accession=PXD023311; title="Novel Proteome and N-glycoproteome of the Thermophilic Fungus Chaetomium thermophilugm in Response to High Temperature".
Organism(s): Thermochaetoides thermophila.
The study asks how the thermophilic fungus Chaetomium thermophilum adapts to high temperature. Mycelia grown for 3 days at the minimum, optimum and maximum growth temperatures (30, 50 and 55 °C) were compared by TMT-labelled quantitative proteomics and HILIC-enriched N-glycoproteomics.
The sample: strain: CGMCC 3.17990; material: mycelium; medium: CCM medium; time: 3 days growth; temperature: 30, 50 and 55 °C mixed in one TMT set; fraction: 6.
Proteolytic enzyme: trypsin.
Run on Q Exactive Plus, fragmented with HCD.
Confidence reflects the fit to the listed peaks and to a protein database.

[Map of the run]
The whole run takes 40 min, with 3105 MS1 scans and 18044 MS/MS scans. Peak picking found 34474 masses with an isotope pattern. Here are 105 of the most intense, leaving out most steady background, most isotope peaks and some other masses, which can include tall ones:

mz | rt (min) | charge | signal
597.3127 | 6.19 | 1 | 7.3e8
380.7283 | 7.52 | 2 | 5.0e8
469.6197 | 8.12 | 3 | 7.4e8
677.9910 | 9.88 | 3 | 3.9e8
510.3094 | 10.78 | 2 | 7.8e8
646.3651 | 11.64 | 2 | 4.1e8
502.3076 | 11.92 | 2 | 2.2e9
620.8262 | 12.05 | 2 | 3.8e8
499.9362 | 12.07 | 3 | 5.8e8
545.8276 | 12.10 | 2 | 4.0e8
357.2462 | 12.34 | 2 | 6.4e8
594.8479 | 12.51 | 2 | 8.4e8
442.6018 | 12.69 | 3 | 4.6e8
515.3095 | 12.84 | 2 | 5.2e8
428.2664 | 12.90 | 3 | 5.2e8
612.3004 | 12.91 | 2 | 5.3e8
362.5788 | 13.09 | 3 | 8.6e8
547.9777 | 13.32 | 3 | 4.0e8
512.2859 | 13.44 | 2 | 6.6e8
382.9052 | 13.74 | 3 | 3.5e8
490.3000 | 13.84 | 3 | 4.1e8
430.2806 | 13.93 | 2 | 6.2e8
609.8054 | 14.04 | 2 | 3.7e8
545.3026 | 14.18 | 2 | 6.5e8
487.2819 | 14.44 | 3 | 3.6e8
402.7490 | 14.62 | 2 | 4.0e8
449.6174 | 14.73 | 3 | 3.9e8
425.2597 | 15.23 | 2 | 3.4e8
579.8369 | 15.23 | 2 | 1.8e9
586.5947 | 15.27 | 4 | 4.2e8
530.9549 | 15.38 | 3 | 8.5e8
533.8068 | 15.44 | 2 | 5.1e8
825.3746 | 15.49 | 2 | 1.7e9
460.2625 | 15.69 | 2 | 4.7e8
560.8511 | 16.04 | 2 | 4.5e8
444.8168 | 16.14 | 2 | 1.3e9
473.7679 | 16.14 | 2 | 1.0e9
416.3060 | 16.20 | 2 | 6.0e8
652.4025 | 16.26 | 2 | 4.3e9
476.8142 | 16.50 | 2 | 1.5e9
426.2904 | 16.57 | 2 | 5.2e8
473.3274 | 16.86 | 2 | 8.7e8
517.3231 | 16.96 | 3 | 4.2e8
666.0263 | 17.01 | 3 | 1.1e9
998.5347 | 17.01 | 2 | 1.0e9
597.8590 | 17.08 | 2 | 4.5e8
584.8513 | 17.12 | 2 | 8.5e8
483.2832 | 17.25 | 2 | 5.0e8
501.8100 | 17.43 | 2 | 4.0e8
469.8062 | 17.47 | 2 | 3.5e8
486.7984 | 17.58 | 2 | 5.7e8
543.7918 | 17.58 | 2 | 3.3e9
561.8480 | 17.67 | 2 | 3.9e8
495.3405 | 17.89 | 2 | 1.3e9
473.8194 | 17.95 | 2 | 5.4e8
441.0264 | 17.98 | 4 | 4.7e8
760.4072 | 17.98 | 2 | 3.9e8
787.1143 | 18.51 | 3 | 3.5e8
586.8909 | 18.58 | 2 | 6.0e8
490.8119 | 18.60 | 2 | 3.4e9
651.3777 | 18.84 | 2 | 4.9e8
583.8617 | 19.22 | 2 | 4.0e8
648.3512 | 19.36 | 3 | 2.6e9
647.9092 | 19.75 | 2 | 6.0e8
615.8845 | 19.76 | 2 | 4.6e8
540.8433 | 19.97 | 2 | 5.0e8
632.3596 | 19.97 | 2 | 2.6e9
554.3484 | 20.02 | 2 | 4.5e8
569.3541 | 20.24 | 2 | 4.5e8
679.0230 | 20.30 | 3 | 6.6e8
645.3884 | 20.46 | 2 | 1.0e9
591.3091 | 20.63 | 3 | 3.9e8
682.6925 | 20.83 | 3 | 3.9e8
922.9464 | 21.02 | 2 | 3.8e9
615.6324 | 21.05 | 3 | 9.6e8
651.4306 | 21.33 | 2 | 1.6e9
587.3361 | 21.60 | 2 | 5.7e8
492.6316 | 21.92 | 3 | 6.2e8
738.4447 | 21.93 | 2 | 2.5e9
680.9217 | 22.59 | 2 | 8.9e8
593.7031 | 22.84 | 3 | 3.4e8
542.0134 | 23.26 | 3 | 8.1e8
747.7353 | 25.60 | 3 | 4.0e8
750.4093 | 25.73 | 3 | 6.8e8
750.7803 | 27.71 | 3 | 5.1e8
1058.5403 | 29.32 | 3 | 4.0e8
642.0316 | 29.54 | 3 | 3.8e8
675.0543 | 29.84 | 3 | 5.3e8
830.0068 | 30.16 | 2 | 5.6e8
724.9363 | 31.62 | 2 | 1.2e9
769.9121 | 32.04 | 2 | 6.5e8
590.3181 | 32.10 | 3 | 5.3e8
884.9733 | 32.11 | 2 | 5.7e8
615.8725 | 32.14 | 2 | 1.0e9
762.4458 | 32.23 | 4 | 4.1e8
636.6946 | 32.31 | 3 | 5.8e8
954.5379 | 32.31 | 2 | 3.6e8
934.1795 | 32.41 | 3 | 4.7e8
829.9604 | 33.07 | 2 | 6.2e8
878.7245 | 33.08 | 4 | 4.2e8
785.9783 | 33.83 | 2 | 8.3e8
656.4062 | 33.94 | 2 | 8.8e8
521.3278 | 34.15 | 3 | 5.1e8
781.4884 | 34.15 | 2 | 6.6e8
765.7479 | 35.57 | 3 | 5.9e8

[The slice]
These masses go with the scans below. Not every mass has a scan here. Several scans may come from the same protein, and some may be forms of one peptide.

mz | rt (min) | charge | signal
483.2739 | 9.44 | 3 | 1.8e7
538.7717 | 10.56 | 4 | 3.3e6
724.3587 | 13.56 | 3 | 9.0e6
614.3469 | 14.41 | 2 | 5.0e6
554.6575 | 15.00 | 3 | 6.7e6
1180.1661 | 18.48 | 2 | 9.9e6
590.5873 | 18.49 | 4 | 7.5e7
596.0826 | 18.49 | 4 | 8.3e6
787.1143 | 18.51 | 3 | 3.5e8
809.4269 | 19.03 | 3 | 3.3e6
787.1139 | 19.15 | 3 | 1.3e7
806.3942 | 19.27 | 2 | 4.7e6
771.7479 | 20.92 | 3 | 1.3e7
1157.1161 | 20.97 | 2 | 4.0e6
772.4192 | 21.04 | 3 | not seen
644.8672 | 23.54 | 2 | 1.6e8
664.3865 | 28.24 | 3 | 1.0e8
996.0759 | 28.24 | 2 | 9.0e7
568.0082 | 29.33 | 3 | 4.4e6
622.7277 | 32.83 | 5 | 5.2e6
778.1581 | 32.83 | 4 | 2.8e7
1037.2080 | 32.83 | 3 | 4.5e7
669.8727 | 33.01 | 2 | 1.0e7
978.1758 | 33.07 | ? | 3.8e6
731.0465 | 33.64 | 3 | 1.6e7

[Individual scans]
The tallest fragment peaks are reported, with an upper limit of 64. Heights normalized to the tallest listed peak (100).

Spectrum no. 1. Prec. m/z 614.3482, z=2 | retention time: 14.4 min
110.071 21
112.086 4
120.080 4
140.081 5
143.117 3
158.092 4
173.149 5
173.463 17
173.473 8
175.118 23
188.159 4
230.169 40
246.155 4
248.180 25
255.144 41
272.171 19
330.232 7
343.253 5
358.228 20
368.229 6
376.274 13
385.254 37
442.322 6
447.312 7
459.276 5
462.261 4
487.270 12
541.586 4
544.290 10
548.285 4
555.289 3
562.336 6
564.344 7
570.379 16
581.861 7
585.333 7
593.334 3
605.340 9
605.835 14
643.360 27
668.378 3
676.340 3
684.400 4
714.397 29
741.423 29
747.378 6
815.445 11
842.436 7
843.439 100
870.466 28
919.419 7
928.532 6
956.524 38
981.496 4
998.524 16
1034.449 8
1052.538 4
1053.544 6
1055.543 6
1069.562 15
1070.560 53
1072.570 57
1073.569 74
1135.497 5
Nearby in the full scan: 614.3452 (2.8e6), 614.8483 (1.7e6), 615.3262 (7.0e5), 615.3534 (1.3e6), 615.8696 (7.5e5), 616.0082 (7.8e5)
Best match: (tmt)-QEGVAELPR
Confidence: very high, 99%
Protein: tRNA (guanine-N(7)-)-methyltransferase (TRM8, G0S8X7, Chaetomium thermophilum)
Interpreted peaks:
- 175.118: y1
- 272.171: y2
- 385.254: y3
- 585.333: y5
- 684.400: y6
- 741.423: y7
- 870.466: y8
- 358.228: b1
- 487.270: b2
- 544.290: b3
- 643.360: b4
- 714.397: b5
- 843.439: b6
- 956.524: b7
- 158.092: y1-NH3
- 255.144: y2-NH3
- 368.229: y3-NH3
- 330.232: a1
- 459.276: a2
- 815.445: a6
- 928.532: a7
- 605.340: parent-H2O++
- 605.835: parent-NH3++
- 112.086: immonium R-NH3
- 230.169: tag ion

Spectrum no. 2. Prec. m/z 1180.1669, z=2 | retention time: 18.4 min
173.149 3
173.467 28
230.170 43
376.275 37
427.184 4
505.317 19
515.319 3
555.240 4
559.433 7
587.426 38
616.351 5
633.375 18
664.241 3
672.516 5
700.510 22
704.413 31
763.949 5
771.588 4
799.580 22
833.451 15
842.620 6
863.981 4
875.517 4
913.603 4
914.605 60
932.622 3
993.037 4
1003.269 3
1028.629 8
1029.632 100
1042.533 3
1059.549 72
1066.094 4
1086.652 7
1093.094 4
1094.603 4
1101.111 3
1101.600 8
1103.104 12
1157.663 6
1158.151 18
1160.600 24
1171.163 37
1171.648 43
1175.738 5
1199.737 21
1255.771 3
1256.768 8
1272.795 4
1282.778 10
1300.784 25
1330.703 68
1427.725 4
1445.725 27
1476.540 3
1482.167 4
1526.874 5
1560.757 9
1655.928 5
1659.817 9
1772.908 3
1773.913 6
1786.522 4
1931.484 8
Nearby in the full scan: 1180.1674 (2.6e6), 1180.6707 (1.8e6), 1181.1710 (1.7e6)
Best match: (tmt)-K(tmt)LVDDGLTPEEAQEK(tmt)
Confidence: very high, 99%
Protein: Putative fatty acid binding protein (CTHT_0038410, G0S8K5, Chaetomium thermophilum)
Interpreted peaks:
- 376.275: y1
- 505.317: y2
- 633.375: y3
- 704.413: y4
- 833.451: y5
- 1059.549: y7
- 1160.600: y8
- 1330.703: y10
- 1445.725: y11
- 1560.757: y12
- 1659.817: y13
- 1772.908: y14
- 587.426: b1
- 700.510: b2
- 799.580: b3
- 914.605: b4
- 1029.632: b5
- 1086.652: b6
- 1199.737: b7
- 1300.784: b8
- 1526.874: b10
- 763.949: b10++
- 1655.928: b11
- 863.981: b12++
- 616.351: y3-NH3
- 1427.725: y11-H2O
- 1282.778: b8-H2O
- 559.433: a1
- 672.516: a2
- 771.588: a3
- 1272.795: a8
- 1171.163: parent-H2O++
- 1171.648: parent-NH3++
- 427.184: internal-PEEA
- 555.240: internal-PEEAQ
- 230.170: tag ion
- 1773.913: y14 M+1

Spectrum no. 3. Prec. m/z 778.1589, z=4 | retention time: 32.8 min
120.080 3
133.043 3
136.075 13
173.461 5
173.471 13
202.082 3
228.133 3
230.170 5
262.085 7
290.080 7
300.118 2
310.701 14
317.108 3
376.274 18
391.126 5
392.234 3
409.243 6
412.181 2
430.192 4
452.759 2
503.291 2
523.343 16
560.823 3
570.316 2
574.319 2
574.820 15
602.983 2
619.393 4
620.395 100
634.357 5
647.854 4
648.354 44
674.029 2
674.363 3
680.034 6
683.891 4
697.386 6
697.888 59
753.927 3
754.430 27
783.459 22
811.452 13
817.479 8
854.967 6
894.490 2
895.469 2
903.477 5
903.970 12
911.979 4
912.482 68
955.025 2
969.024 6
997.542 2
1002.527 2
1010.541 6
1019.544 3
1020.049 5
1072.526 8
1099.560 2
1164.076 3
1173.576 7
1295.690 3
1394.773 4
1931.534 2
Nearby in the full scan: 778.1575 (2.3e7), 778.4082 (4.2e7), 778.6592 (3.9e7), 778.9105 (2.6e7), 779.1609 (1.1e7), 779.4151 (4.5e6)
Best match: (tmt)-K(tmt)DDSPFFVLNSDITC(cam)EYPFK(tmt)
Confidence: very high, 99%
Protein: Mannose-1-phosphate guanyltransferase (CTHT_0042260, G0SAH0, Chaetomium thermophilum)
Interpreted peaks:
- 376.274: y1
- 523.343: y2
- 620.395: y3
- 310.701: y3++
- 783.459: y4
- 392.234: y4++
- 1072.526: y6
- 1173.576: y7
- 817.479: b3
- 409.243: b3++
- 452.759: b4++
- 574.820: b6++
- 1295.690: b7
- 648.354: b7++
- 1394.773: b8
- 697.888: b8++
- 754.430: b9++
- 811.452: b10++
- 854.967: b11++
- 912.482: b12++
- 969.024: b13++
- 1019.544: b14++
- 1099.560: b15++
- 1164.076: b16++
- 894.490: y5-H2O
- 895.469: y5-NH3
- 903.477: b12-H2O++
- 903.970: b12-NH3++
- 1010.541: b14-H2O++
- 202.082: internal-NS
- 228.133: internal-LN
- 262.085: internal-TC(cam)
- 290.080: internal-C(cam)E
- 300.118: internal-DSP
- 317.108: internal-NSD
- 391.126: internal-TC(cam)E
- 430.192: internal-LNSD
- 120.080: immonium F
- 133.043: immonium C(cam)
- 136.075: immonium Y
- 230.170: tag ion
- 1020.049: b14++ M+1

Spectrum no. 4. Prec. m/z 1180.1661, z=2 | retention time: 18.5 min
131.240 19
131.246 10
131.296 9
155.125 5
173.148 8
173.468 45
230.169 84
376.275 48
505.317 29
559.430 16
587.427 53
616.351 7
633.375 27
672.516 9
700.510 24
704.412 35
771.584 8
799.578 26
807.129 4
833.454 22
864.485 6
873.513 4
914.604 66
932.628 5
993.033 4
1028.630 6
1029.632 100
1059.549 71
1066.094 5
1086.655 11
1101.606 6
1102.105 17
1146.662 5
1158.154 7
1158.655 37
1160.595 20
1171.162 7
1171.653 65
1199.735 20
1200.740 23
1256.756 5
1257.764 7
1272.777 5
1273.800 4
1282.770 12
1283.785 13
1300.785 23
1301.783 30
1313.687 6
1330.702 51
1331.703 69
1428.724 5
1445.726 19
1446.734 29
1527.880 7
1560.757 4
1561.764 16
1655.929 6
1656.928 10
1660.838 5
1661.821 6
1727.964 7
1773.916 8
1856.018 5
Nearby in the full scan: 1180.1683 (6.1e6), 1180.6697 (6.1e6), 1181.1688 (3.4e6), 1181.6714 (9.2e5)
Same precursor as scan 2 and at about the same time. Recurring here: scan 2's y3, y4, y5, y7, y8, y10, y11 and y12.
Best match: (tmt)-K(tmt)LVDDGLTPEEAQEK(tmt)
Confidence: very high, 99%
Protein: Putative fatty acid binding protein (CTHT_0038410, G0S8K5, Chaetomium thermophilum)
Interpreted peaks:
- 376.275: y1
- 505.317: y2
- 633.375: y3
- 704.412: y4
- 833.454: y5
- 1059.549: y7
- 1160.595: y8
- 1330.702: y10
- 1445.726: y11
- 1560.757: y12
- 587.427: b1
- 700.510: b2
- 799.578: b3
- 914.604: b4
- 1029.632: b5
- 1086.655: b6
- 1199.735: b7
- 1300.785: b8
- 1655.929: b11
- 616.351: y3-NH3
- 1313.687: y10-NH3
- 1282.770: b8-H2O
- 559.430: a1
- 672.516: a2
- 771.584: a3
- 1171.162: parent-H2O++
- 1171.653: parent-NH3++
- 230.169: tag ion
- 1200.740: b7 M+1
- 1301.783: b8 M+1
- 1331.703: y10 M+1
- 1446.734: y11 M+1
- 1656.928: b11 M+1

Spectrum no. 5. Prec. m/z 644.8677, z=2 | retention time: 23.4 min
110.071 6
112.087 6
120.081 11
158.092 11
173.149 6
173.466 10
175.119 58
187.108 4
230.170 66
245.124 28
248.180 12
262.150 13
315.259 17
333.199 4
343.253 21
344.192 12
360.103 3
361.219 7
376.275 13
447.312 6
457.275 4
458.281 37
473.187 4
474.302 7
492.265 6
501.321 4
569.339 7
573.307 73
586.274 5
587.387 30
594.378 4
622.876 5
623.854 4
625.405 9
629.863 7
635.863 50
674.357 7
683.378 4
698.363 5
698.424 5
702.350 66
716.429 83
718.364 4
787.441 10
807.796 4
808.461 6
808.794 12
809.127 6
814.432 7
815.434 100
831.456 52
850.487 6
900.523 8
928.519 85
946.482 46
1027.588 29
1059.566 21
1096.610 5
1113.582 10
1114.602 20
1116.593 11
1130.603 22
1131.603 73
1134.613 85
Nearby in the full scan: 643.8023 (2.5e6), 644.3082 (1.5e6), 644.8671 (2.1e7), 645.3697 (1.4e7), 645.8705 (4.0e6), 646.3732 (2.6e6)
Best match: (tmt)-IDDELLVSR
Confidence: very high, 99%
Protein: Adenylate kinase (ADK1, G0RY15, Chaetomium thermophilum)
Interpreted peaks:
- 175.119: y1
- 262.150: y2
- 361.219: y3
- 474.302: y4
- 587.387: y5
- 716.429: y6
- 831.456: y7
- 946.482: y8
- 343.253: b1
- 458.281: b2
- 573.307: b3
- 702.350: b4
- 815.434: b5
- 928.519: b6
- 1027.588: b7
- 158.092: y1-NH3
- 245.124: y2-NH3
- 344.192: y3-NH3
- 457.275: y4-NH3
- 698.424: y6-H2O
- 814.432: y7-NH3
- 1096.610: b8-H2O
- 315.259: a1
- 674.357: a4
- 787.441: a5
- 900.523: a6
- 635.863: parent-H2O++
- 187.108: internal-VS
- 360.103: internal-DDE
- 473.187: internal-DDEL
- 112.087: immonium R-NH3
- 230.170: tag ion

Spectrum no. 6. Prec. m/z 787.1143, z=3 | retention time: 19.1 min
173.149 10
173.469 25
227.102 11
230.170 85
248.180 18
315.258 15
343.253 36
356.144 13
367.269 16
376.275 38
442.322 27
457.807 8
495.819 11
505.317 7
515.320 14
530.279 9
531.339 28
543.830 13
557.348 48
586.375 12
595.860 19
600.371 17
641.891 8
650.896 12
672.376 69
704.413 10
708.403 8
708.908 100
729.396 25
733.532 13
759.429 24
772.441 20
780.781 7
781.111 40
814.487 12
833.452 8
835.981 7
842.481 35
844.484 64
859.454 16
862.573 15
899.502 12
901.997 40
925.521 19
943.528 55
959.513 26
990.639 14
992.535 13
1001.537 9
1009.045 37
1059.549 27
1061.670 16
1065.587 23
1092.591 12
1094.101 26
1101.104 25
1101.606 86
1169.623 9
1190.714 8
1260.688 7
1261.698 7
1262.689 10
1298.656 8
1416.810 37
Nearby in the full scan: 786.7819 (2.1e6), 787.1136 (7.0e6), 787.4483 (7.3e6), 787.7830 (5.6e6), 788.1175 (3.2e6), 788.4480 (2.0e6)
Same neutral mass as scan 2, in a different charge state. The peaks in common include scan 2's y1, y2, y4, y5 and y7.
Best match: (tmt)-K(tmt)LVDDGLTPEEAQEK(tmt)
Confidence: high, 90%
Protein: Putative fatty acid binding protein (CTHT_0038410, G0S8K5, Chaetomium thermophilum)
Interpreted peaks:
- 376.275: y1
- 505.317: y2
- 704.413: y4
- 833.452: y5
- 1059.549: y7
- 530.279: y7++
- 457.807: b4++
- 515.320: b5++
- 543.830: b6++
- 600.371: b7++
- 650.896: b8++
- 992.535: b14++
- 641.891: b8-H2O++
- 781.111: parent-H2O+++
- 230.170: tag ion

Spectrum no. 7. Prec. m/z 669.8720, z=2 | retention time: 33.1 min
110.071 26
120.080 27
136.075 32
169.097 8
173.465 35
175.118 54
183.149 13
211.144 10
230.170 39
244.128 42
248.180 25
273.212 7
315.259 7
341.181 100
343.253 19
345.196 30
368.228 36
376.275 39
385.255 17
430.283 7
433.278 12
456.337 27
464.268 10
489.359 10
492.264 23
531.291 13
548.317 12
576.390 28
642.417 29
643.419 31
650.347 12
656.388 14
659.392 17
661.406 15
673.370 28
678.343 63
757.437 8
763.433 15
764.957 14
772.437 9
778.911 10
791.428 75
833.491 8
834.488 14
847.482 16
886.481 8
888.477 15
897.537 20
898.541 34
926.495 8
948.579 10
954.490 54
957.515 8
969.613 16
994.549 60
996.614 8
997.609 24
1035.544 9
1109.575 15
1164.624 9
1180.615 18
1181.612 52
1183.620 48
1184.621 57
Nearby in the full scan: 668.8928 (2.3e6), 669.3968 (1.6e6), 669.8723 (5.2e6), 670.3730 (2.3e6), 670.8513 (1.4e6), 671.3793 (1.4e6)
Best match: (tmt)-DFWIYPLR
Confidence: very high, 99%
Protein: RHO1 GDP-GTP exchange protein 1-like protein (CTHT_0008080, G0RZY6, Chaetomium thermophilum)
Interpreted peaks:
- 175.118: y1
- 385.255: y3
- 548.317: y4
- 661.406: y5
- 847.482: y6
- 994.549: y7
- 345.196: b1
- 492.264: b2
- 678.343: b3
- 791.428: b4
- 954.490: b5
- 1164.624: b7
- 368.228: y3-NH3
- 531.291: y4-NH3
- 464.268: a2
- 650.347: a3
- 763.433: a4
- 926.495: a5
- 120.080: immonium F
- 136.075: immonium Y
- 230.170: tag ion

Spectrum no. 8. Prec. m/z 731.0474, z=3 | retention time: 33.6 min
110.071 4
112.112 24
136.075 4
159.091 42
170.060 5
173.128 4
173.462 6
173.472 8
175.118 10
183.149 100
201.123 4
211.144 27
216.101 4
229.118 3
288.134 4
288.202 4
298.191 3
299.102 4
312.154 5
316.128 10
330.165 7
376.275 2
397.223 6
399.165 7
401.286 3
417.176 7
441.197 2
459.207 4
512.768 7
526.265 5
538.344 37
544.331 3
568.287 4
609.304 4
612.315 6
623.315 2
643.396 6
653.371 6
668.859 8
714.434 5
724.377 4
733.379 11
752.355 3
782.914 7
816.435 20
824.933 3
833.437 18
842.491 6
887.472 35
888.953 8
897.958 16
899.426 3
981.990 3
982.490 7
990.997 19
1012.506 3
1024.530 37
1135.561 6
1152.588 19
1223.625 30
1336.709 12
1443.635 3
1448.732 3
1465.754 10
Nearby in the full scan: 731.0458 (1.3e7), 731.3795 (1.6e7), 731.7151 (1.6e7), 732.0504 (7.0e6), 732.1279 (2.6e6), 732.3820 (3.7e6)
Best match: (tmt)-NSLVAQYTALFETYPSR selected as M+2
Confidence: moderate, 70%
Alternatives: (tmt)-NSLVAQ(deam)YTALFETYPSR selected as M+1 (very low, 10%)
Protein: Uncharacterized protein (CTHT_0006220, G0RYC7, Chaetomium thermophilum), if the peptide is right
Interpreted peaks for the leading candidate:
- 175.118: y1
- 623.315: y5
- 752.355: y6
- 899.426: y7
- 1012.506: y8
- 544.331: b3
- 643.396: b4
- 714.434: b5
- 842.491: b6
- 724.377: parent-H2O+++
- 136.075: immonium Y

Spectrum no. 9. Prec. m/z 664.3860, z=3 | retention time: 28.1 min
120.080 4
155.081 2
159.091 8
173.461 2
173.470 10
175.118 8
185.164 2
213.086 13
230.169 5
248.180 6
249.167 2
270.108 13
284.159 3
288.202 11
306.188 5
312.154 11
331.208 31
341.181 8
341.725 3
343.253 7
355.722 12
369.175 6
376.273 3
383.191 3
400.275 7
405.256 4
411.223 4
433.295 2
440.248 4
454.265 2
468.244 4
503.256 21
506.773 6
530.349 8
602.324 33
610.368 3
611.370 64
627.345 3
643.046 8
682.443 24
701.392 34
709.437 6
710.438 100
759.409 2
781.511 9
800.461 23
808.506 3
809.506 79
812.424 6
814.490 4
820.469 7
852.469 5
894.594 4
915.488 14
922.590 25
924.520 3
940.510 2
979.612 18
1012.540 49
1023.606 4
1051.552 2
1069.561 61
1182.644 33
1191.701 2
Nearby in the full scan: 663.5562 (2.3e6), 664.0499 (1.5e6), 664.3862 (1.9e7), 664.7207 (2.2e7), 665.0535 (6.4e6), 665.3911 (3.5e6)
Best match: (tmt)-IGPNVVIGPDVVVGDGVR
Confidence: very high, 99%
Protein: Mannose-1-phosphate guanyltransferase (CTHT_0042260, G0SAH0, Chaetomium thermophilum)
Interpreted peaks:
- 175.118: y1
- 331.208: y3
- 503.256: y5
- 602.324: y6
- 701.392: y7
- 800.461: y8
- 915.488: y9
- 1012.540: y10
- 506.773: y10++
- 1069.561: y11
- 1182.644: y12
- 343.253: b1
- 400.275: b2
- 611.370: b4
- 710.438: b5
- 809.506: b6
- 922.590: b7
- 979.612: b8
- 1191.701: b10
- 1051.552: y11-H2O
- 682.443: a5
- 781.511: a6
- 894.594: a7
- 155.081: internal-GP
- 213.086: internal-PD
- 270.108: internal-GPD
- 312.154: internal-PDV
- 369.175: internal-GPDV
- 383.191: internal-IGPD
- 411.223: internal-PDVV
- 230.169: tag ion

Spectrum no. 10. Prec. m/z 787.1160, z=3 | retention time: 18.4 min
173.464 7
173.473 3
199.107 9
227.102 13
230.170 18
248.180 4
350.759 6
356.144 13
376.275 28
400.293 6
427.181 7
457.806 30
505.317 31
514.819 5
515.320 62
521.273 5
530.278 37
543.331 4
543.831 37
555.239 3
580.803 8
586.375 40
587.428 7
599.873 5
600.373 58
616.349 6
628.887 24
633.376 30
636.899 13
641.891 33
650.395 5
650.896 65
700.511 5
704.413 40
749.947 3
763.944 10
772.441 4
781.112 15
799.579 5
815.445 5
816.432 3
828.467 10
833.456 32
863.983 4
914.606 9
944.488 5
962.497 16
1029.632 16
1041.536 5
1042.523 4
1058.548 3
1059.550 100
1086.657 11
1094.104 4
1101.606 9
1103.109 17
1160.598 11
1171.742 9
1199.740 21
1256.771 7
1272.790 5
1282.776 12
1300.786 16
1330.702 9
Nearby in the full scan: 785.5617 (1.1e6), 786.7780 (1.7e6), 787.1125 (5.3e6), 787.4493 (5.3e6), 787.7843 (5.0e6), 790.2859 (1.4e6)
The same precursor as scan 6. Recurring here: scan 6's b7++, b8++, y1, y2, y4, y5, y7 and y7++.
Best match: (tmt)-K(tmt)LVDDGLTPEEAQEK(tmt)
Confidence: very high, 99%
Protein: Putative fatty acid binding protein (CTHT_0038410, G0S8K5, Chaetomium thermophilum)
Interpreted peaks:
- 376.275: y1
- 505.317: y2
- 633.376: y3
- 704.413: y4
- 833.456: y5
- 962.497: y6
- 1059.550: y7
- 530.278: y7++
- 1160.598: y8
- 580.803: y8++
- 1330.702: y10
- 587.428: b1
- 700.511: b2
- 350.759: b2++
- 799.579: b3
- 400.293: b3++
- 914.606: b4
- 457.806: b4++
- 1029.632: b5
- 515.320: b5++
- 1086.657: b6
- 543.831: b6++
- 1199.740: b7
- 600.373: b7++
- 1300.786: b8
- 650.896: b8++
- 763.944: b10++
- 828.467: b11++
- 863.983: b12++
- 616.349: y3-NH3
- 815.445: y5-H2O
- 816.432: y5-NH3
- 944.488: y6-H2O
- 1041.536: y7-H2O
- 1042.523: y7-NH3
- 521.273: y7-H2O++
- 1282.776: b8-H2O
- 641.891: b8-H2O++
- 1171.742: a7
- 1272.790: a8
- 781.112: parent-H2O+++
- 199.107: internal-TP
- 227.102: internal-PE
- 356.144: internal-PEE
- 427.181: internal-PEEA
- 555.239: internal-PEEAQ
- 230.170: tag ion

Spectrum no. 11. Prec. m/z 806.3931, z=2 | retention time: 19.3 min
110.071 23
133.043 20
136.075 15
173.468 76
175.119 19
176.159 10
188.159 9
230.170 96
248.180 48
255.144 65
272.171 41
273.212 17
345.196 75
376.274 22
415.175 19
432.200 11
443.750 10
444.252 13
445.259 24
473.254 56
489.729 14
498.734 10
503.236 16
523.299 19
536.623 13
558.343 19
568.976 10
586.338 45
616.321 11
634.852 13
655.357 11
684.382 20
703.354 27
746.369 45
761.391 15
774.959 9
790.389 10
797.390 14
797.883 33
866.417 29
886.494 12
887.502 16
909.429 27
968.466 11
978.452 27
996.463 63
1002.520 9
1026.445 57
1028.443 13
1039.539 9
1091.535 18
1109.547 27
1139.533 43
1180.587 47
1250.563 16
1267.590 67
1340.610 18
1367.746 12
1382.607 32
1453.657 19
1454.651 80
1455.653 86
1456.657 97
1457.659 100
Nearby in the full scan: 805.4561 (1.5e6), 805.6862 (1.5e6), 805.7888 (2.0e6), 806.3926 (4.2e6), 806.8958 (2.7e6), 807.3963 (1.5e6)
Best match: (tmt)-DQLC(cam)YSIAC(cam)PR
Confidence: very high, 99%
Protein: RHO1 GDP-GTP exchange protein 1-like protein (CTHT_0008080, G0RZY6, Chaetomium thermophilum)
Interpreted peaks:
- 175.119: y1
- 272.171: y2
- 432.200: y3
- 503.236: y4
- 616.321: y5
- 703.354: y6
- 866.417: y7
- 1026.445: y8
- 1139.533: y9
- 1267.590: y10
- 345.196: b1
- 473.254: b2
- 586.338: b3
- 746.369: b4
- 909.429: b5
- 996.463: b6
- 1109.547: b7
- 1180.587: b8
- 1340.610: b9
- 255.144: y2-NH3
- 415.175: y3-NH3
- 1250.563: y10-NH3
- 978.452: b6-H2O
- 1091.535: b7-H2O
- 445.259: a2
- 558.343: a3
- 968.466: a6
- 797.390: parent-H2O++
- 797.883: parent-NH3++
- 133.043: immonium C(cam)
- 136.075: immonium Y
- 230.170: tag ion

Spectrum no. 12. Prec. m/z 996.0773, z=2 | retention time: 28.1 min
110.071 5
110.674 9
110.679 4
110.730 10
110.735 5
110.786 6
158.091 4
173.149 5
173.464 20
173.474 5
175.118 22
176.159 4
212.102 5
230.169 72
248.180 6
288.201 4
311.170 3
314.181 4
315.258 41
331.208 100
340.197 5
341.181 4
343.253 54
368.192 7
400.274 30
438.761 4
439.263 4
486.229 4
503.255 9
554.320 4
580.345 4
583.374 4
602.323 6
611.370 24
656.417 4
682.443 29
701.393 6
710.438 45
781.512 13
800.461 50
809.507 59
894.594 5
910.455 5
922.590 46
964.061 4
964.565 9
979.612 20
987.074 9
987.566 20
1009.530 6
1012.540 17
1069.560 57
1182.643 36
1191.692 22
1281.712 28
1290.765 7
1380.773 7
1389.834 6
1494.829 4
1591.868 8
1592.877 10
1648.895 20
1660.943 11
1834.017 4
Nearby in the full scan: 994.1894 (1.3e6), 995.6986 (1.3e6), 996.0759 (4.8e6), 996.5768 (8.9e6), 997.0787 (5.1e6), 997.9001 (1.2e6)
Same neutral mass as scan 9, at another charge and at about the same time. The peaks in common include that scan's y3, y5, y6, y7, y8, y10, y11 and y12.
Best match: (tmt)-IGPNVVIGPDVVVGDGVR
Confidence: very high, 99%
Protein: Mannose-1-phosphate guanyltransferase (CTHT_0042260, G0SAH0, Chaetomium thermophilum)
Interpreted peaks:
- 175.118: y1
- 331.208: y3
- 503.255: y5
- 602.323: y6
- 701.393: y7
- 800.461: y8
- 1012.540: y10
- 1069.560: y11
- 1182.643: y12
- 1281.712: y13
- 1380.773: y14
- 1494.829: y15
- 1591.868: y16
- 1648.895: y17
- 343.253: b1
- 400.274: b2
- 611.370: b4
- 710.438: b5
- 809.507: b6
- 922.590: b7
- 979.612: b8
- 1191.692: b10
- 1290.765: b11
- 1389.834: b12
- 1660.943: b15
- 158.091: y1-NH3
- 314.181: y3-NH3
- 486.229: y5-NH3
- 315.258: a1
- 583.374: a4
- 682.443: a5
- 781.512: a6
- 894.594: a7
- 987.074: parent-H2O++
- 987.566: parent-NH3++
- 212.102: internal-PN
- 311.170: internal-PNV
- 368.192: internal-GPNV
- 580.345: internal-PNVVIG
- 230.169: tag ion
- 1592.877: y16 M+1

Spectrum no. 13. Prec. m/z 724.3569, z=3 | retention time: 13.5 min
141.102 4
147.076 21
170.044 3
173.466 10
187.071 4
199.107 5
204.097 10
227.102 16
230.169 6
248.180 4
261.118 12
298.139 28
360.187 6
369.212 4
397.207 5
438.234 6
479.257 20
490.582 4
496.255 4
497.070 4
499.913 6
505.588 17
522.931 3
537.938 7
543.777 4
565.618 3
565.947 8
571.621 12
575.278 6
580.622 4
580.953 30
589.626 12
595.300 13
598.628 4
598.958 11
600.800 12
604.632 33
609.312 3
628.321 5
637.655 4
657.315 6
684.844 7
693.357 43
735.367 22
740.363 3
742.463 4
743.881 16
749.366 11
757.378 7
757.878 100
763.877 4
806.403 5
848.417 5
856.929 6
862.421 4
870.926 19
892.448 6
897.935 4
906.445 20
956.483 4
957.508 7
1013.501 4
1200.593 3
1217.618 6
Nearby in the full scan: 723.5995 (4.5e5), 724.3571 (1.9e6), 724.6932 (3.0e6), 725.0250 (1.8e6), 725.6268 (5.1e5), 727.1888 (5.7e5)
Best match: (tmt)-YGYD(cam)ENK(tmt)EPEAVGGQ
Confidence: low, 40%
Alternatives: (tmt)-YGYDE(cam)NK(tmt)EPEAVGGQ (very low, 30%)
Protein: Putative fatty acid binding protein (CTHT_0038410, G0S8K5, Chaetomium thermophilum), if the peptide is right
Interpreted peaks for the leading candidate:
- 147.076: y1
- 204.097: y2
- 261.118: y3
- 360.187: y4
- 657.315: y7
- 693.357: b7++
- 757.878: b8++
- 806.403: b9++
- 870.926: b10++
- 906.445: b11++
- 187.071: y2-NH3
- 595.300: b3-H2O
- 684.844: b7-NH3++
- 749.366: b8-NH3++
- 897.935: b11-NH3++
- 199.107: internal-EP-CO
- 227.102: internal-EP
- 298.139: internal-PEA
- 397.207: internal-PEAV
- 230.169: tag ion

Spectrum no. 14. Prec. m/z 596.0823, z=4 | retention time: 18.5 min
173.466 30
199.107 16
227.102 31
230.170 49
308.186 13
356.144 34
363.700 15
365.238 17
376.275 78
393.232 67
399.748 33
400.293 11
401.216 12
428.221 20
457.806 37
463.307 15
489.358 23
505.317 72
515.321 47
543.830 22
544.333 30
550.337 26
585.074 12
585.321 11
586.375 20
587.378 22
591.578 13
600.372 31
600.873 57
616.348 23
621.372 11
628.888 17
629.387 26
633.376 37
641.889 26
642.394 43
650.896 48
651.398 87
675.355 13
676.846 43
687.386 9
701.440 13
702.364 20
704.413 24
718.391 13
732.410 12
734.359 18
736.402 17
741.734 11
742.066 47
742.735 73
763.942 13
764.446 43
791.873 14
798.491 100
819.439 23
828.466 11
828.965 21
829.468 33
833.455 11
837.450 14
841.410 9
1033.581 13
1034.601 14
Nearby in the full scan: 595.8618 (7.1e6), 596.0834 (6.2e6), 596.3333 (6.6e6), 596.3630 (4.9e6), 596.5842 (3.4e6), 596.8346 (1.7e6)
Compared with scan 10, the neutral mass is about 21.97 Da heavier. Shared peaks include scan 10's b6++, b7++, b8++, b10++, y1, y2, y3 and y4.
Best match: (tmt)-K(tmt)LVDDGLTPEEAQEK(tmt) + a sodium ion in place of a proton (+21.982 Da) (site open)
Confidence: high, 90%
Protein: Putative fatty acid binding protein (CTHT_0038410, G0S8K5, Chaetomium thermophilum)
Interpreted peaks:
- 376.275: y1
- 505.317: y2
- 633.376: y3
- 704.413: y4
- 428.221: y5++
- 676.846: y10++
- 734.359: y11++
- 791.873: y12++
- 841.410: y13++
- 400.293: b3++
- 457.806: b4++
- 515.321: b5++
- 543.830: b6++
- 600.372: b7++
- 650.896: b8++
- 763.942: b10++
- 616.348: y3-NH3
- 308.186: y3-H2O++
- 687.386: y4-NH3
- 641.889: b8-H2O++
- 591.578: parent-H2O++++
- 230.170: tag ion
- 544.333: b6++ M+1

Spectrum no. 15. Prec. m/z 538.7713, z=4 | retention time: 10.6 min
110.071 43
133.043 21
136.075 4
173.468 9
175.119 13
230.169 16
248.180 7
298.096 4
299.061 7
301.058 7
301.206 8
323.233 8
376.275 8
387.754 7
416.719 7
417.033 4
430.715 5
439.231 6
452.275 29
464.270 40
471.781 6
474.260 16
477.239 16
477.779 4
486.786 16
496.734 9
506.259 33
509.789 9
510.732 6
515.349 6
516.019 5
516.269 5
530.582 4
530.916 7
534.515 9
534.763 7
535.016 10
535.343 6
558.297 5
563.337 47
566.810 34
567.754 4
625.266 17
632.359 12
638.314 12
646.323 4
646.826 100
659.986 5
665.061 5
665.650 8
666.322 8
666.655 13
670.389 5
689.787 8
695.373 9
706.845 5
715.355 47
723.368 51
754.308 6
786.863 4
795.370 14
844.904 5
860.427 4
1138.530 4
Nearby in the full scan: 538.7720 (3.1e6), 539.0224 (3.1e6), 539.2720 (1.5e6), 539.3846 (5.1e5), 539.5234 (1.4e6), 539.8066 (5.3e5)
Best match: (tmt)-AYVC(cam)HC(cam)NDEEIK(tmt)R
Confidence: very high, 99%
Protein: glutamine--tRNA ligase (CTHT_0030930, G0S470, Chaetomium thermophilum)
Interpreted peaks:
- 175.119: y1
- 323.233: y3++
- 387.754: y4++
- 452.275: y5++
- 509.789: y6++
- 566.810: y7++
- 646.826: y8++
- 715.355: y9++
- 477.239: y9+++
- 795.370: y10++
- 530.582: y10+++
- 844.904: y11++
- 301.206: b1
- 464.270: b2
- 563.337: b3
- 723.368: b4
- 860.427: b5
- 430.715: b5++
- 510.732: b6++
- 567.754: b7++
- 625.266: b8++
- 689.787: b9++
- 754.308: b10++
- 659.986: b12+++
- 515.349: y2-NH3
- 558.297: y7-NH3++
- 638.314: y8-NH3++
- 706.845: y9-NH3++
- 786.863: y10-NH3++
- 535.343: a3
- 695.373: a4
- 534.515: parent-NH3++++
- 298.096: internal-C(cam)H
- 110.071: immonium H
- 133.043: immonium C(cam)
- 136.075: immonium Y
- 230.169: tag ion
- 530.916: y10+++ M+1
- 534.763: parent-NH3++++ M+1
- 535.016: parent-NH3++++ M+2

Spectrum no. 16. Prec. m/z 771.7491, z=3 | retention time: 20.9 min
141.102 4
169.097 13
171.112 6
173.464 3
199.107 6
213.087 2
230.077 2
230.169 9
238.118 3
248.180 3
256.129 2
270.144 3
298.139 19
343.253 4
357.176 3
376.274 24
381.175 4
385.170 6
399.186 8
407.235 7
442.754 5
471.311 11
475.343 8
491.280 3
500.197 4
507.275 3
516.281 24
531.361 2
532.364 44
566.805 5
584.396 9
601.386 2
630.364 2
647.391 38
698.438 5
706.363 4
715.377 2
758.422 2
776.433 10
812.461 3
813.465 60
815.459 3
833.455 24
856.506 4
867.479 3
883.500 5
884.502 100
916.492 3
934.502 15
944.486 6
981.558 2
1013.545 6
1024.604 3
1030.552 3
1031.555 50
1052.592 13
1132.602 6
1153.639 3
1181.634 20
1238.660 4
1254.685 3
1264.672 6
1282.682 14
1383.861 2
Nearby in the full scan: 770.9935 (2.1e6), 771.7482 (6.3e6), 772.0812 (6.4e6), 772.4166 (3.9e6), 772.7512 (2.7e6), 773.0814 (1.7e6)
Best match: (tmt)-LQLNDAPAETPTGEN(deam)GVK(tmt)
Confidence: very high, 99%
Protein: glutamine--tRNA ligase (CTHT_0030930, G0S470, Chaetomium thermophilum)
Interpreted peaks:
- 376.274: y1
- 475.343: y2
- 532.364: y3
- 647.391: y4
- 776.433: y5
- 833.455: y6
- 934.502: y7
- 1031.555: y8
- 516.281: y8++
- 1132.602: y9
- 566.805: y9++
- 715.377: y12++
- 343.253: b1
- 471.311: b2
- 584.396: b3
- 698.438: b4
- 813.465: b5
- 884.502: b6
- 981.558: b7
- 1052.592: b8
- 1181.634: b9
- 1282.682: b10
- 630.364: y4-NH3
- 758.422: y5-H2O
- 916.492: y7-H2O
- 1013.545: y8-H2O
- 507.275: y8-H2O++
- 706.363: y12-H2O++
- 867.479: b6-NH3
- 1264.672: b10-H2O
- 856.506: a6
- 1024.604: a8
- 1153.639: a9
- 1254.685: a10
- 141.102: internal-AP-CO
- 169.097: internal-AP
- 171.112: internal-TP-CO
- 199.107: internal-TP
- 230.077: internal-ND
- 238.118: internal-PTG-H2O
- 256.129: internal-PTG
- 298.139: internal-PAE
- 357.176: internal-TPTG
- 385.170: internal-PTGE
- 399.186: internal-PAET
- 500.197: internal-PTGEN(deam)
- 230.169: tag ion

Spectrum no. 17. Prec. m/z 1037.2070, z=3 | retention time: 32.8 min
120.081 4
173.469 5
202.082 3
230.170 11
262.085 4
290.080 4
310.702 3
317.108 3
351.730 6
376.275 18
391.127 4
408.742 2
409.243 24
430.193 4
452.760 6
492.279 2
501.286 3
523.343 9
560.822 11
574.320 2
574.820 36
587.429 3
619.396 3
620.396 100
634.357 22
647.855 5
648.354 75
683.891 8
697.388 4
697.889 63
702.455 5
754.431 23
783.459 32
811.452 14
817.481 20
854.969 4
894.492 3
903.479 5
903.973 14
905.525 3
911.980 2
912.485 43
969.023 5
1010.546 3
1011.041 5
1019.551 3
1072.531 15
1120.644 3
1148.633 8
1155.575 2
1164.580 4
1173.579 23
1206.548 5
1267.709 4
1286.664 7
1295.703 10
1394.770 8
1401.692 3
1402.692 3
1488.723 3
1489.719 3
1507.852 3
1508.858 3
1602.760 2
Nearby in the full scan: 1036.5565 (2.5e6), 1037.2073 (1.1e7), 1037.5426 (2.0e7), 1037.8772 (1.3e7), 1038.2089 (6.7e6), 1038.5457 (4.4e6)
The same neutral mass as scan 3, in a different charge state and at about the same time. Shared peaks include that scan's b14++, y1, y2, y3, y3++, y4, y6 and y7.
Best match: (tmt)-K(tmt)DDSPFFVLNSDITC(cam)EYPFK(tmt)
Confidence: very high, 99%
Protein: Mannose-1-phosphate guanyltransferase (CTHT_0042260, G0SAH0, Chaetomium thermophilum)
Interpreted peaks:
- 376.275: y1
- 523.343: y2
- 620.396: y3
- 310.702: y3++
- 783.459: y4
- 1072.531: y6
- 1173.579: y7
- 1286.664: y8
- 1401.692: y9
- 1488.723: y10
- 1602.760: y11
- 587.429: b1
- 702.455: b2
- 351.730: b2++
- 817.481: b3
- 409.243: b3++
- 452.760: b4++
- 501.286: b5++
- 1148.633: b6
- 574.820: b6++
- 1295.703: b7
- 648.354: b7++
- 1394.770: b8
- 697.889: b8++
- 1507.852: b9
- 754.431: b9++
- 811.452: b10++
- 854.969: b11++
- 969.023: b13++
- 1019.551: b14++
- 894.492: y5-H2O
- 1155.575: y7-H2O
- 492.279: b5-H2O++
- 903.479: b12-H2O++
- 903.973: b12-NH3++
- 1010.546: b14-H2O++
- 1011.041: b14-NH3++
- 1120.644: a6
- 1267.709: a7
- 202.082: internal-NS
- 262.085: internal-TC(cam)
- 290.080: internal-C(cam)E
- 317.108: internal-NSD
- 391.127: internal-TC(cam)E
- 430.193: internal-LNSD
- 120.081: immonium F
- 230.170: tag ion
- 1402.692: y9 M+1
- 1489.719: y10 M+1
- 1508.858: b9 M+1

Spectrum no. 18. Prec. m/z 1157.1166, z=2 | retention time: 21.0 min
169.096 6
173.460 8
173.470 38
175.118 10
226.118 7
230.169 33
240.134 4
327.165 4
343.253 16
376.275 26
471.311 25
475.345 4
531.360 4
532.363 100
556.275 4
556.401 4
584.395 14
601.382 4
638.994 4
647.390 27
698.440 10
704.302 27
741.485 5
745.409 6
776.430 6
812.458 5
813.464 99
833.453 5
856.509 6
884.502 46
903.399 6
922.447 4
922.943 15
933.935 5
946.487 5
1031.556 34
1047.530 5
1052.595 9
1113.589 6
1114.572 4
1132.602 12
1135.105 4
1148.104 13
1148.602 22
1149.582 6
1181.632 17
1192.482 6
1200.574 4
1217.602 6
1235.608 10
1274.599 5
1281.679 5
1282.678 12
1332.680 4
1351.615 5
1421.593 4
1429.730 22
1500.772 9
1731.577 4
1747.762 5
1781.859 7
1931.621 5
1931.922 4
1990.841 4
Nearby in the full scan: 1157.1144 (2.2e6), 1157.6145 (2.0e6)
Same neutral mass as scan 16, at another charge and at about the same time. Shared peaks include scan 16's y1, y2, y3, y4, y5, y6, y8 and y9.
Best match: (tmt)-LQLNDAPAETPTGEN(deam)GVK(tmt)
Confidence: very high, 99%
Protein: glutamine--tRNA ligase (CTHT_0030930, G0S470, Chaetomium thermophilum)
Interpreted peaks:
- 376.275: y1
- 475.345: y2
- 532.363: y3
- 647.390: y4
- 776.430: y5
- 833.453: y6
- 1031.556: y8
- 1132.602: y9
- 1332.680: y11
- 1429.730: y12
- 1500.772: y13
- 343.253: b1
- 471.311: b2
- 584.395: b3
- 698.440: b4
- 813.464: b5
- 884.502: b6
- 1052.595: b8
- 1181.632: b9
- 1282.678: b10
- 1781.859: b15
- 556.401: a3
- 856.509: a6
- 1148.104: parent-H2O++
- 1148.602: parent-NH3++
- 169.096: internal-AP
- 240.134: internal-APA
- 230.169: tag ion

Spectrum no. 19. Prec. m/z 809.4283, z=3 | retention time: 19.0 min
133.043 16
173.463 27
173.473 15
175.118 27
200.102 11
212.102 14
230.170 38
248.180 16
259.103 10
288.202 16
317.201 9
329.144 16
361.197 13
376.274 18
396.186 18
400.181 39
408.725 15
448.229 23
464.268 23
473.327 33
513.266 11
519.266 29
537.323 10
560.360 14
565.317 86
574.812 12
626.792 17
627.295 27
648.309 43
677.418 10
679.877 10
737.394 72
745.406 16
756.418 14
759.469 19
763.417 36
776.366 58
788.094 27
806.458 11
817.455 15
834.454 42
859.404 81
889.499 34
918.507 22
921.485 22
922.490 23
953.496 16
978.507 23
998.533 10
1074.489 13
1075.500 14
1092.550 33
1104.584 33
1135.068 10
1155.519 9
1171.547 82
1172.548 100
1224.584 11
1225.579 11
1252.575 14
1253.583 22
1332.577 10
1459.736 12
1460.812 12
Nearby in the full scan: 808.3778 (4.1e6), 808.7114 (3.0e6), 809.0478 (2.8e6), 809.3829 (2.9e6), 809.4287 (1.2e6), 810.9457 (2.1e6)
Best match: (tmt)-EK(tmt)SEESPIDPDAM(ox)FK(tmt)
Confidence: high, 90%
Protein: glutamine--tRNA ligase (CTHT_0030930, G0S470, Chaetomium thermophilum)
Interpreted peaks:
- 376.274: y1
- 953.496: y6
- 574.812: b6++
- 679.877: b8++
- 737.394: b9++
- 677.418: y4-CH4SO
- 889.499: y6-CH4SO
- 788.094: parent-CH4SO+++
- 230.170: tag ion

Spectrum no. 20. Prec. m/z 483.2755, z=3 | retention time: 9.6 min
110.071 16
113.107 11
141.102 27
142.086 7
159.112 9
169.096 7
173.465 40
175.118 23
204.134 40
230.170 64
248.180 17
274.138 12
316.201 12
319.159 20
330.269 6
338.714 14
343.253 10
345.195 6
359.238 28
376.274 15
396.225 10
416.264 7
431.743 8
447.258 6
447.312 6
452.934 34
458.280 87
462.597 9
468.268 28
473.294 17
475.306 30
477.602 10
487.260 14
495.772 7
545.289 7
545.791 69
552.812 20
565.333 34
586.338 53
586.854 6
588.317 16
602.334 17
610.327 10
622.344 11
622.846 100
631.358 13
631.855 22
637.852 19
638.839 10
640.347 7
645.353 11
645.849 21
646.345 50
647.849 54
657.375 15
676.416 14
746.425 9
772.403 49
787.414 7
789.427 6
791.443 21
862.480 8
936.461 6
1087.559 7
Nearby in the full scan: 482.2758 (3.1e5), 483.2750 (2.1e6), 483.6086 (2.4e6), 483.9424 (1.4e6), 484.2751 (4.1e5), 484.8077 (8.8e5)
Best match: (tmt)-LDQQFLDLAR
Confidence: very low, 30%
Protein: DUF2293 domain-containing protein (CTHT_0002580, G0RZD5, Chaetomium thermophilum), if the peptide is right
Interpreted peaks:
- 175.118: y1
- 359.238: y3
- 862.480: y7
- 431.743: y7++
- 495.772: y8++
- 343.253: b1
- 458.280: b2
- 586.338: b3
- 487.260: y8-NH3++
- 1087.559: y9-H2O
- 477.602: parent-NH3+++
- 230.170: tag ion

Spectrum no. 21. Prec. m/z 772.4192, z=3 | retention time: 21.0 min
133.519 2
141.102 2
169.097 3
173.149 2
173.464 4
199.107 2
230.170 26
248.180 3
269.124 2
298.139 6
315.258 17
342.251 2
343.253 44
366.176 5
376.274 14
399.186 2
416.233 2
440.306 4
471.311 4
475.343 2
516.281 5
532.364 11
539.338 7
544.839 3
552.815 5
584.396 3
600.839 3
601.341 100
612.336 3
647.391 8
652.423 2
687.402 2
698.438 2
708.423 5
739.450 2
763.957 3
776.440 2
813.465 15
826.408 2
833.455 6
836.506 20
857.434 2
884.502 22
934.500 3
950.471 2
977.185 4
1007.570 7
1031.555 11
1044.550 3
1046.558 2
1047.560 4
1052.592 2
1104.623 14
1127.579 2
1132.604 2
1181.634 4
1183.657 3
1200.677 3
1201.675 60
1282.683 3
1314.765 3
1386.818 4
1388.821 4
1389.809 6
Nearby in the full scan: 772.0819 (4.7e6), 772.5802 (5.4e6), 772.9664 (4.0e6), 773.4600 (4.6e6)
Best match: (tmt)-LQLNDAPAETPTGEN(deam)GVK(tmt) selected as M+2
Confidence: high, 90%
Protein: glutamine--tRNA ligase (CTHT_0030930, G0S470, Chaetomium thermophilum)
Interpreted peaks:
- 376.274: y1
- 475.343: y2
- 532.364: y3
- 647.391: y4
- 776.440: y5
- 833.455: y6
- 934.500: y7
- 1031.555: y8
- 516.281: y8++
- 1132.604: y9
- 343.253: b1
- 471.311: b2
- 584.396: b3
- 698.438: b4
- 813.465: b5
- 884.502: b6
- 1052.592: b8
- 1181.634: b9
- 1282.683: b10
- 315.258: a1
- 298.139: internal-PAE
- 399.186: internal-PAET
- 230.170: tag ion

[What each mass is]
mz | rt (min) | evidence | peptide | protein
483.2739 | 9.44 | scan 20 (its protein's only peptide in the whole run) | (tmt)-LDQQFLDLAR (only a guess) | DUF2293 domain-containing protein (G0RZD5), if the peptide is right (rests on one peptide)
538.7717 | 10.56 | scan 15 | (tmt)-AYVC(cam)HC(cam)NDEEIK(tmt)R | glutamine--tRNA ligase (G0S470)
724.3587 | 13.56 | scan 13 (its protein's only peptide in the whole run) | (tmt)-YGYD(cam)ENK(tmt)EPEAVGGQ (only a guess) | Putative fatty acid binding protein (G0S8K5), if the peptide is right (rests on one peptide)
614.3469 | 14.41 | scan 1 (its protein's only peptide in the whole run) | (tmt)-QEGVAELPR | TRM8 (rests on one peptide)
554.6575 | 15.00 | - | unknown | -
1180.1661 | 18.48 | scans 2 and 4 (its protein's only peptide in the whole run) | (tmt)-K(tmt)LVDDGLTPEEAQEK(tmt) | Putative fatty acid binding protein (G0S8K5) (rests on one peptide)
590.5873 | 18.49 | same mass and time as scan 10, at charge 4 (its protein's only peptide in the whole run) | (tmt)-K(tmt)LVDDGLTPEEAQEK(tmt) | Putative fatty acid binding protein (G0S8K5) (rests on one peptide)
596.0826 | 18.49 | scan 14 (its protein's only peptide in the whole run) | (tmt)-K(tmt)LVDDGLTPEEAQEK(tmt) with a sodium ion in place of a proton (+21.982 Da) (unlocalised) | Putative fatty acid binding protein (G0S8K5) (rests on one peptide)
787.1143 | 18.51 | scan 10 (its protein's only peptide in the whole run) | (tmt)-K(tmt)LVDDGLTPEEAQEK(tmt) | Putative fatty acid binding protein (G0S8K5) (rests on one peptide)
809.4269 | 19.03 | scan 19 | (tmt)-EK(tmt)SEESPIDPDAM(ox)FK(tmt) | glutamine--tRNA ligase (G0S470)
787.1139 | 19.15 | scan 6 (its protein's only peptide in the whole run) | (tmt)-K(tmt)LVDDGLTPEEAQEK(tmt) | Putative fatty acid binding protein (G0S8K5) (rests on one peptide)
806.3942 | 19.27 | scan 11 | (tmt)-DQLC(cam)YSIAC(cam)PR | RHO1 GDP-GTP exchange protein 1-like protein (G0RZY6)
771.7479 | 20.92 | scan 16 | (tmt)-LQLNDAPAETPTGEN(deam)GVK(tmt) | glutamine--tRNA ligase (G0S470)
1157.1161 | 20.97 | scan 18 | (tmt)-LQLNDAPAETPTGEN(deam)GVK(tmt) | glutamine--tRNA ligase (G0S470)
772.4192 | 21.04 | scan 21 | (tmt)-LQLNDAPAETPTGEN(deam)GVK(tmt) selected as M+2 | glutamine--tRNA ligase (G0S470)
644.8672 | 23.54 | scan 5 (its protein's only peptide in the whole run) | (tmt)-IDDELLVSR | ADK1 (rests on one peptide)
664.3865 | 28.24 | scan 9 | (tmt)-IGPNVVIGPDVVVGDGVR | Mannose-1-phosphate guanyltransferase (G0SAH0)
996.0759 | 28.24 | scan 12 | (tmt)-IGPNVVIGPDVVVGDGVR | Mannose-1-phosphate guanyltransferase (G0SAH0)
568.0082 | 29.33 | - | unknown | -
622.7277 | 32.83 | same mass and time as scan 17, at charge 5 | (tmt)-K(tmt)DDSPFFVLNSDITC(cam)EYPFK(tmt) | Mannose-1-phosphate guanyltransferase (G0SAH0)
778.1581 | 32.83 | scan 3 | (tmt)-K(tmt)DDSPFFVLNSDITC(cam)EYPFK(tmt) | Mannose-1-phosphate guanyltransferase (G0SAH0)
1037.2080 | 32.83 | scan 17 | (tmt)-K(tmt)DDSPFFVLNSDITC(cam)EYPFK(tmt) | Mannose-1-phosphate guanyltransferase (G0SAH0)
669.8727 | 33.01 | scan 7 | (tmt)-DFWIYPLR | RHO1 GDP-GTP exchange protein 1-like protein (G0RZY6)
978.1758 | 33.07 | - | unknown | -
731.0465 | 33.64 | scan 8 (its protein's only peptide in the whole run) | (tmt)-NSLVAQYTALFETYPSR selected as M+2 (uncertain) | Uncharacterized protein (G0RYC7), if the peptide is right (rests on one peptide)

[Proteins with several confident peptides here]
- Scans 3, 9, 12 and 17: 2 peptides of Mannose-1-phosphate guanyltransferase (CTHT_0042260, G0SAH0, Chaetomium thermophilum). These scans cover residues 99-118 and 272-289 of its 364 residues.
- Scans 7 and 11: 2 peptides of RHO1 GDP-GTP exchange protein 1-like protein (CTHT_0008080, G0RZY6, Chaetomium thermophilum). These scans cover residues 504-514 and 594-601 of its 1306 residues.
- Scans 15, 16, 18, 19 and 21: 3 peptides of glutamine--tRNA ligase (CTHT_0030930, G0S470, Chaetomium thermophilum). These scans cover residues 12-29, 83-97 and 204-216 of its 655 residues.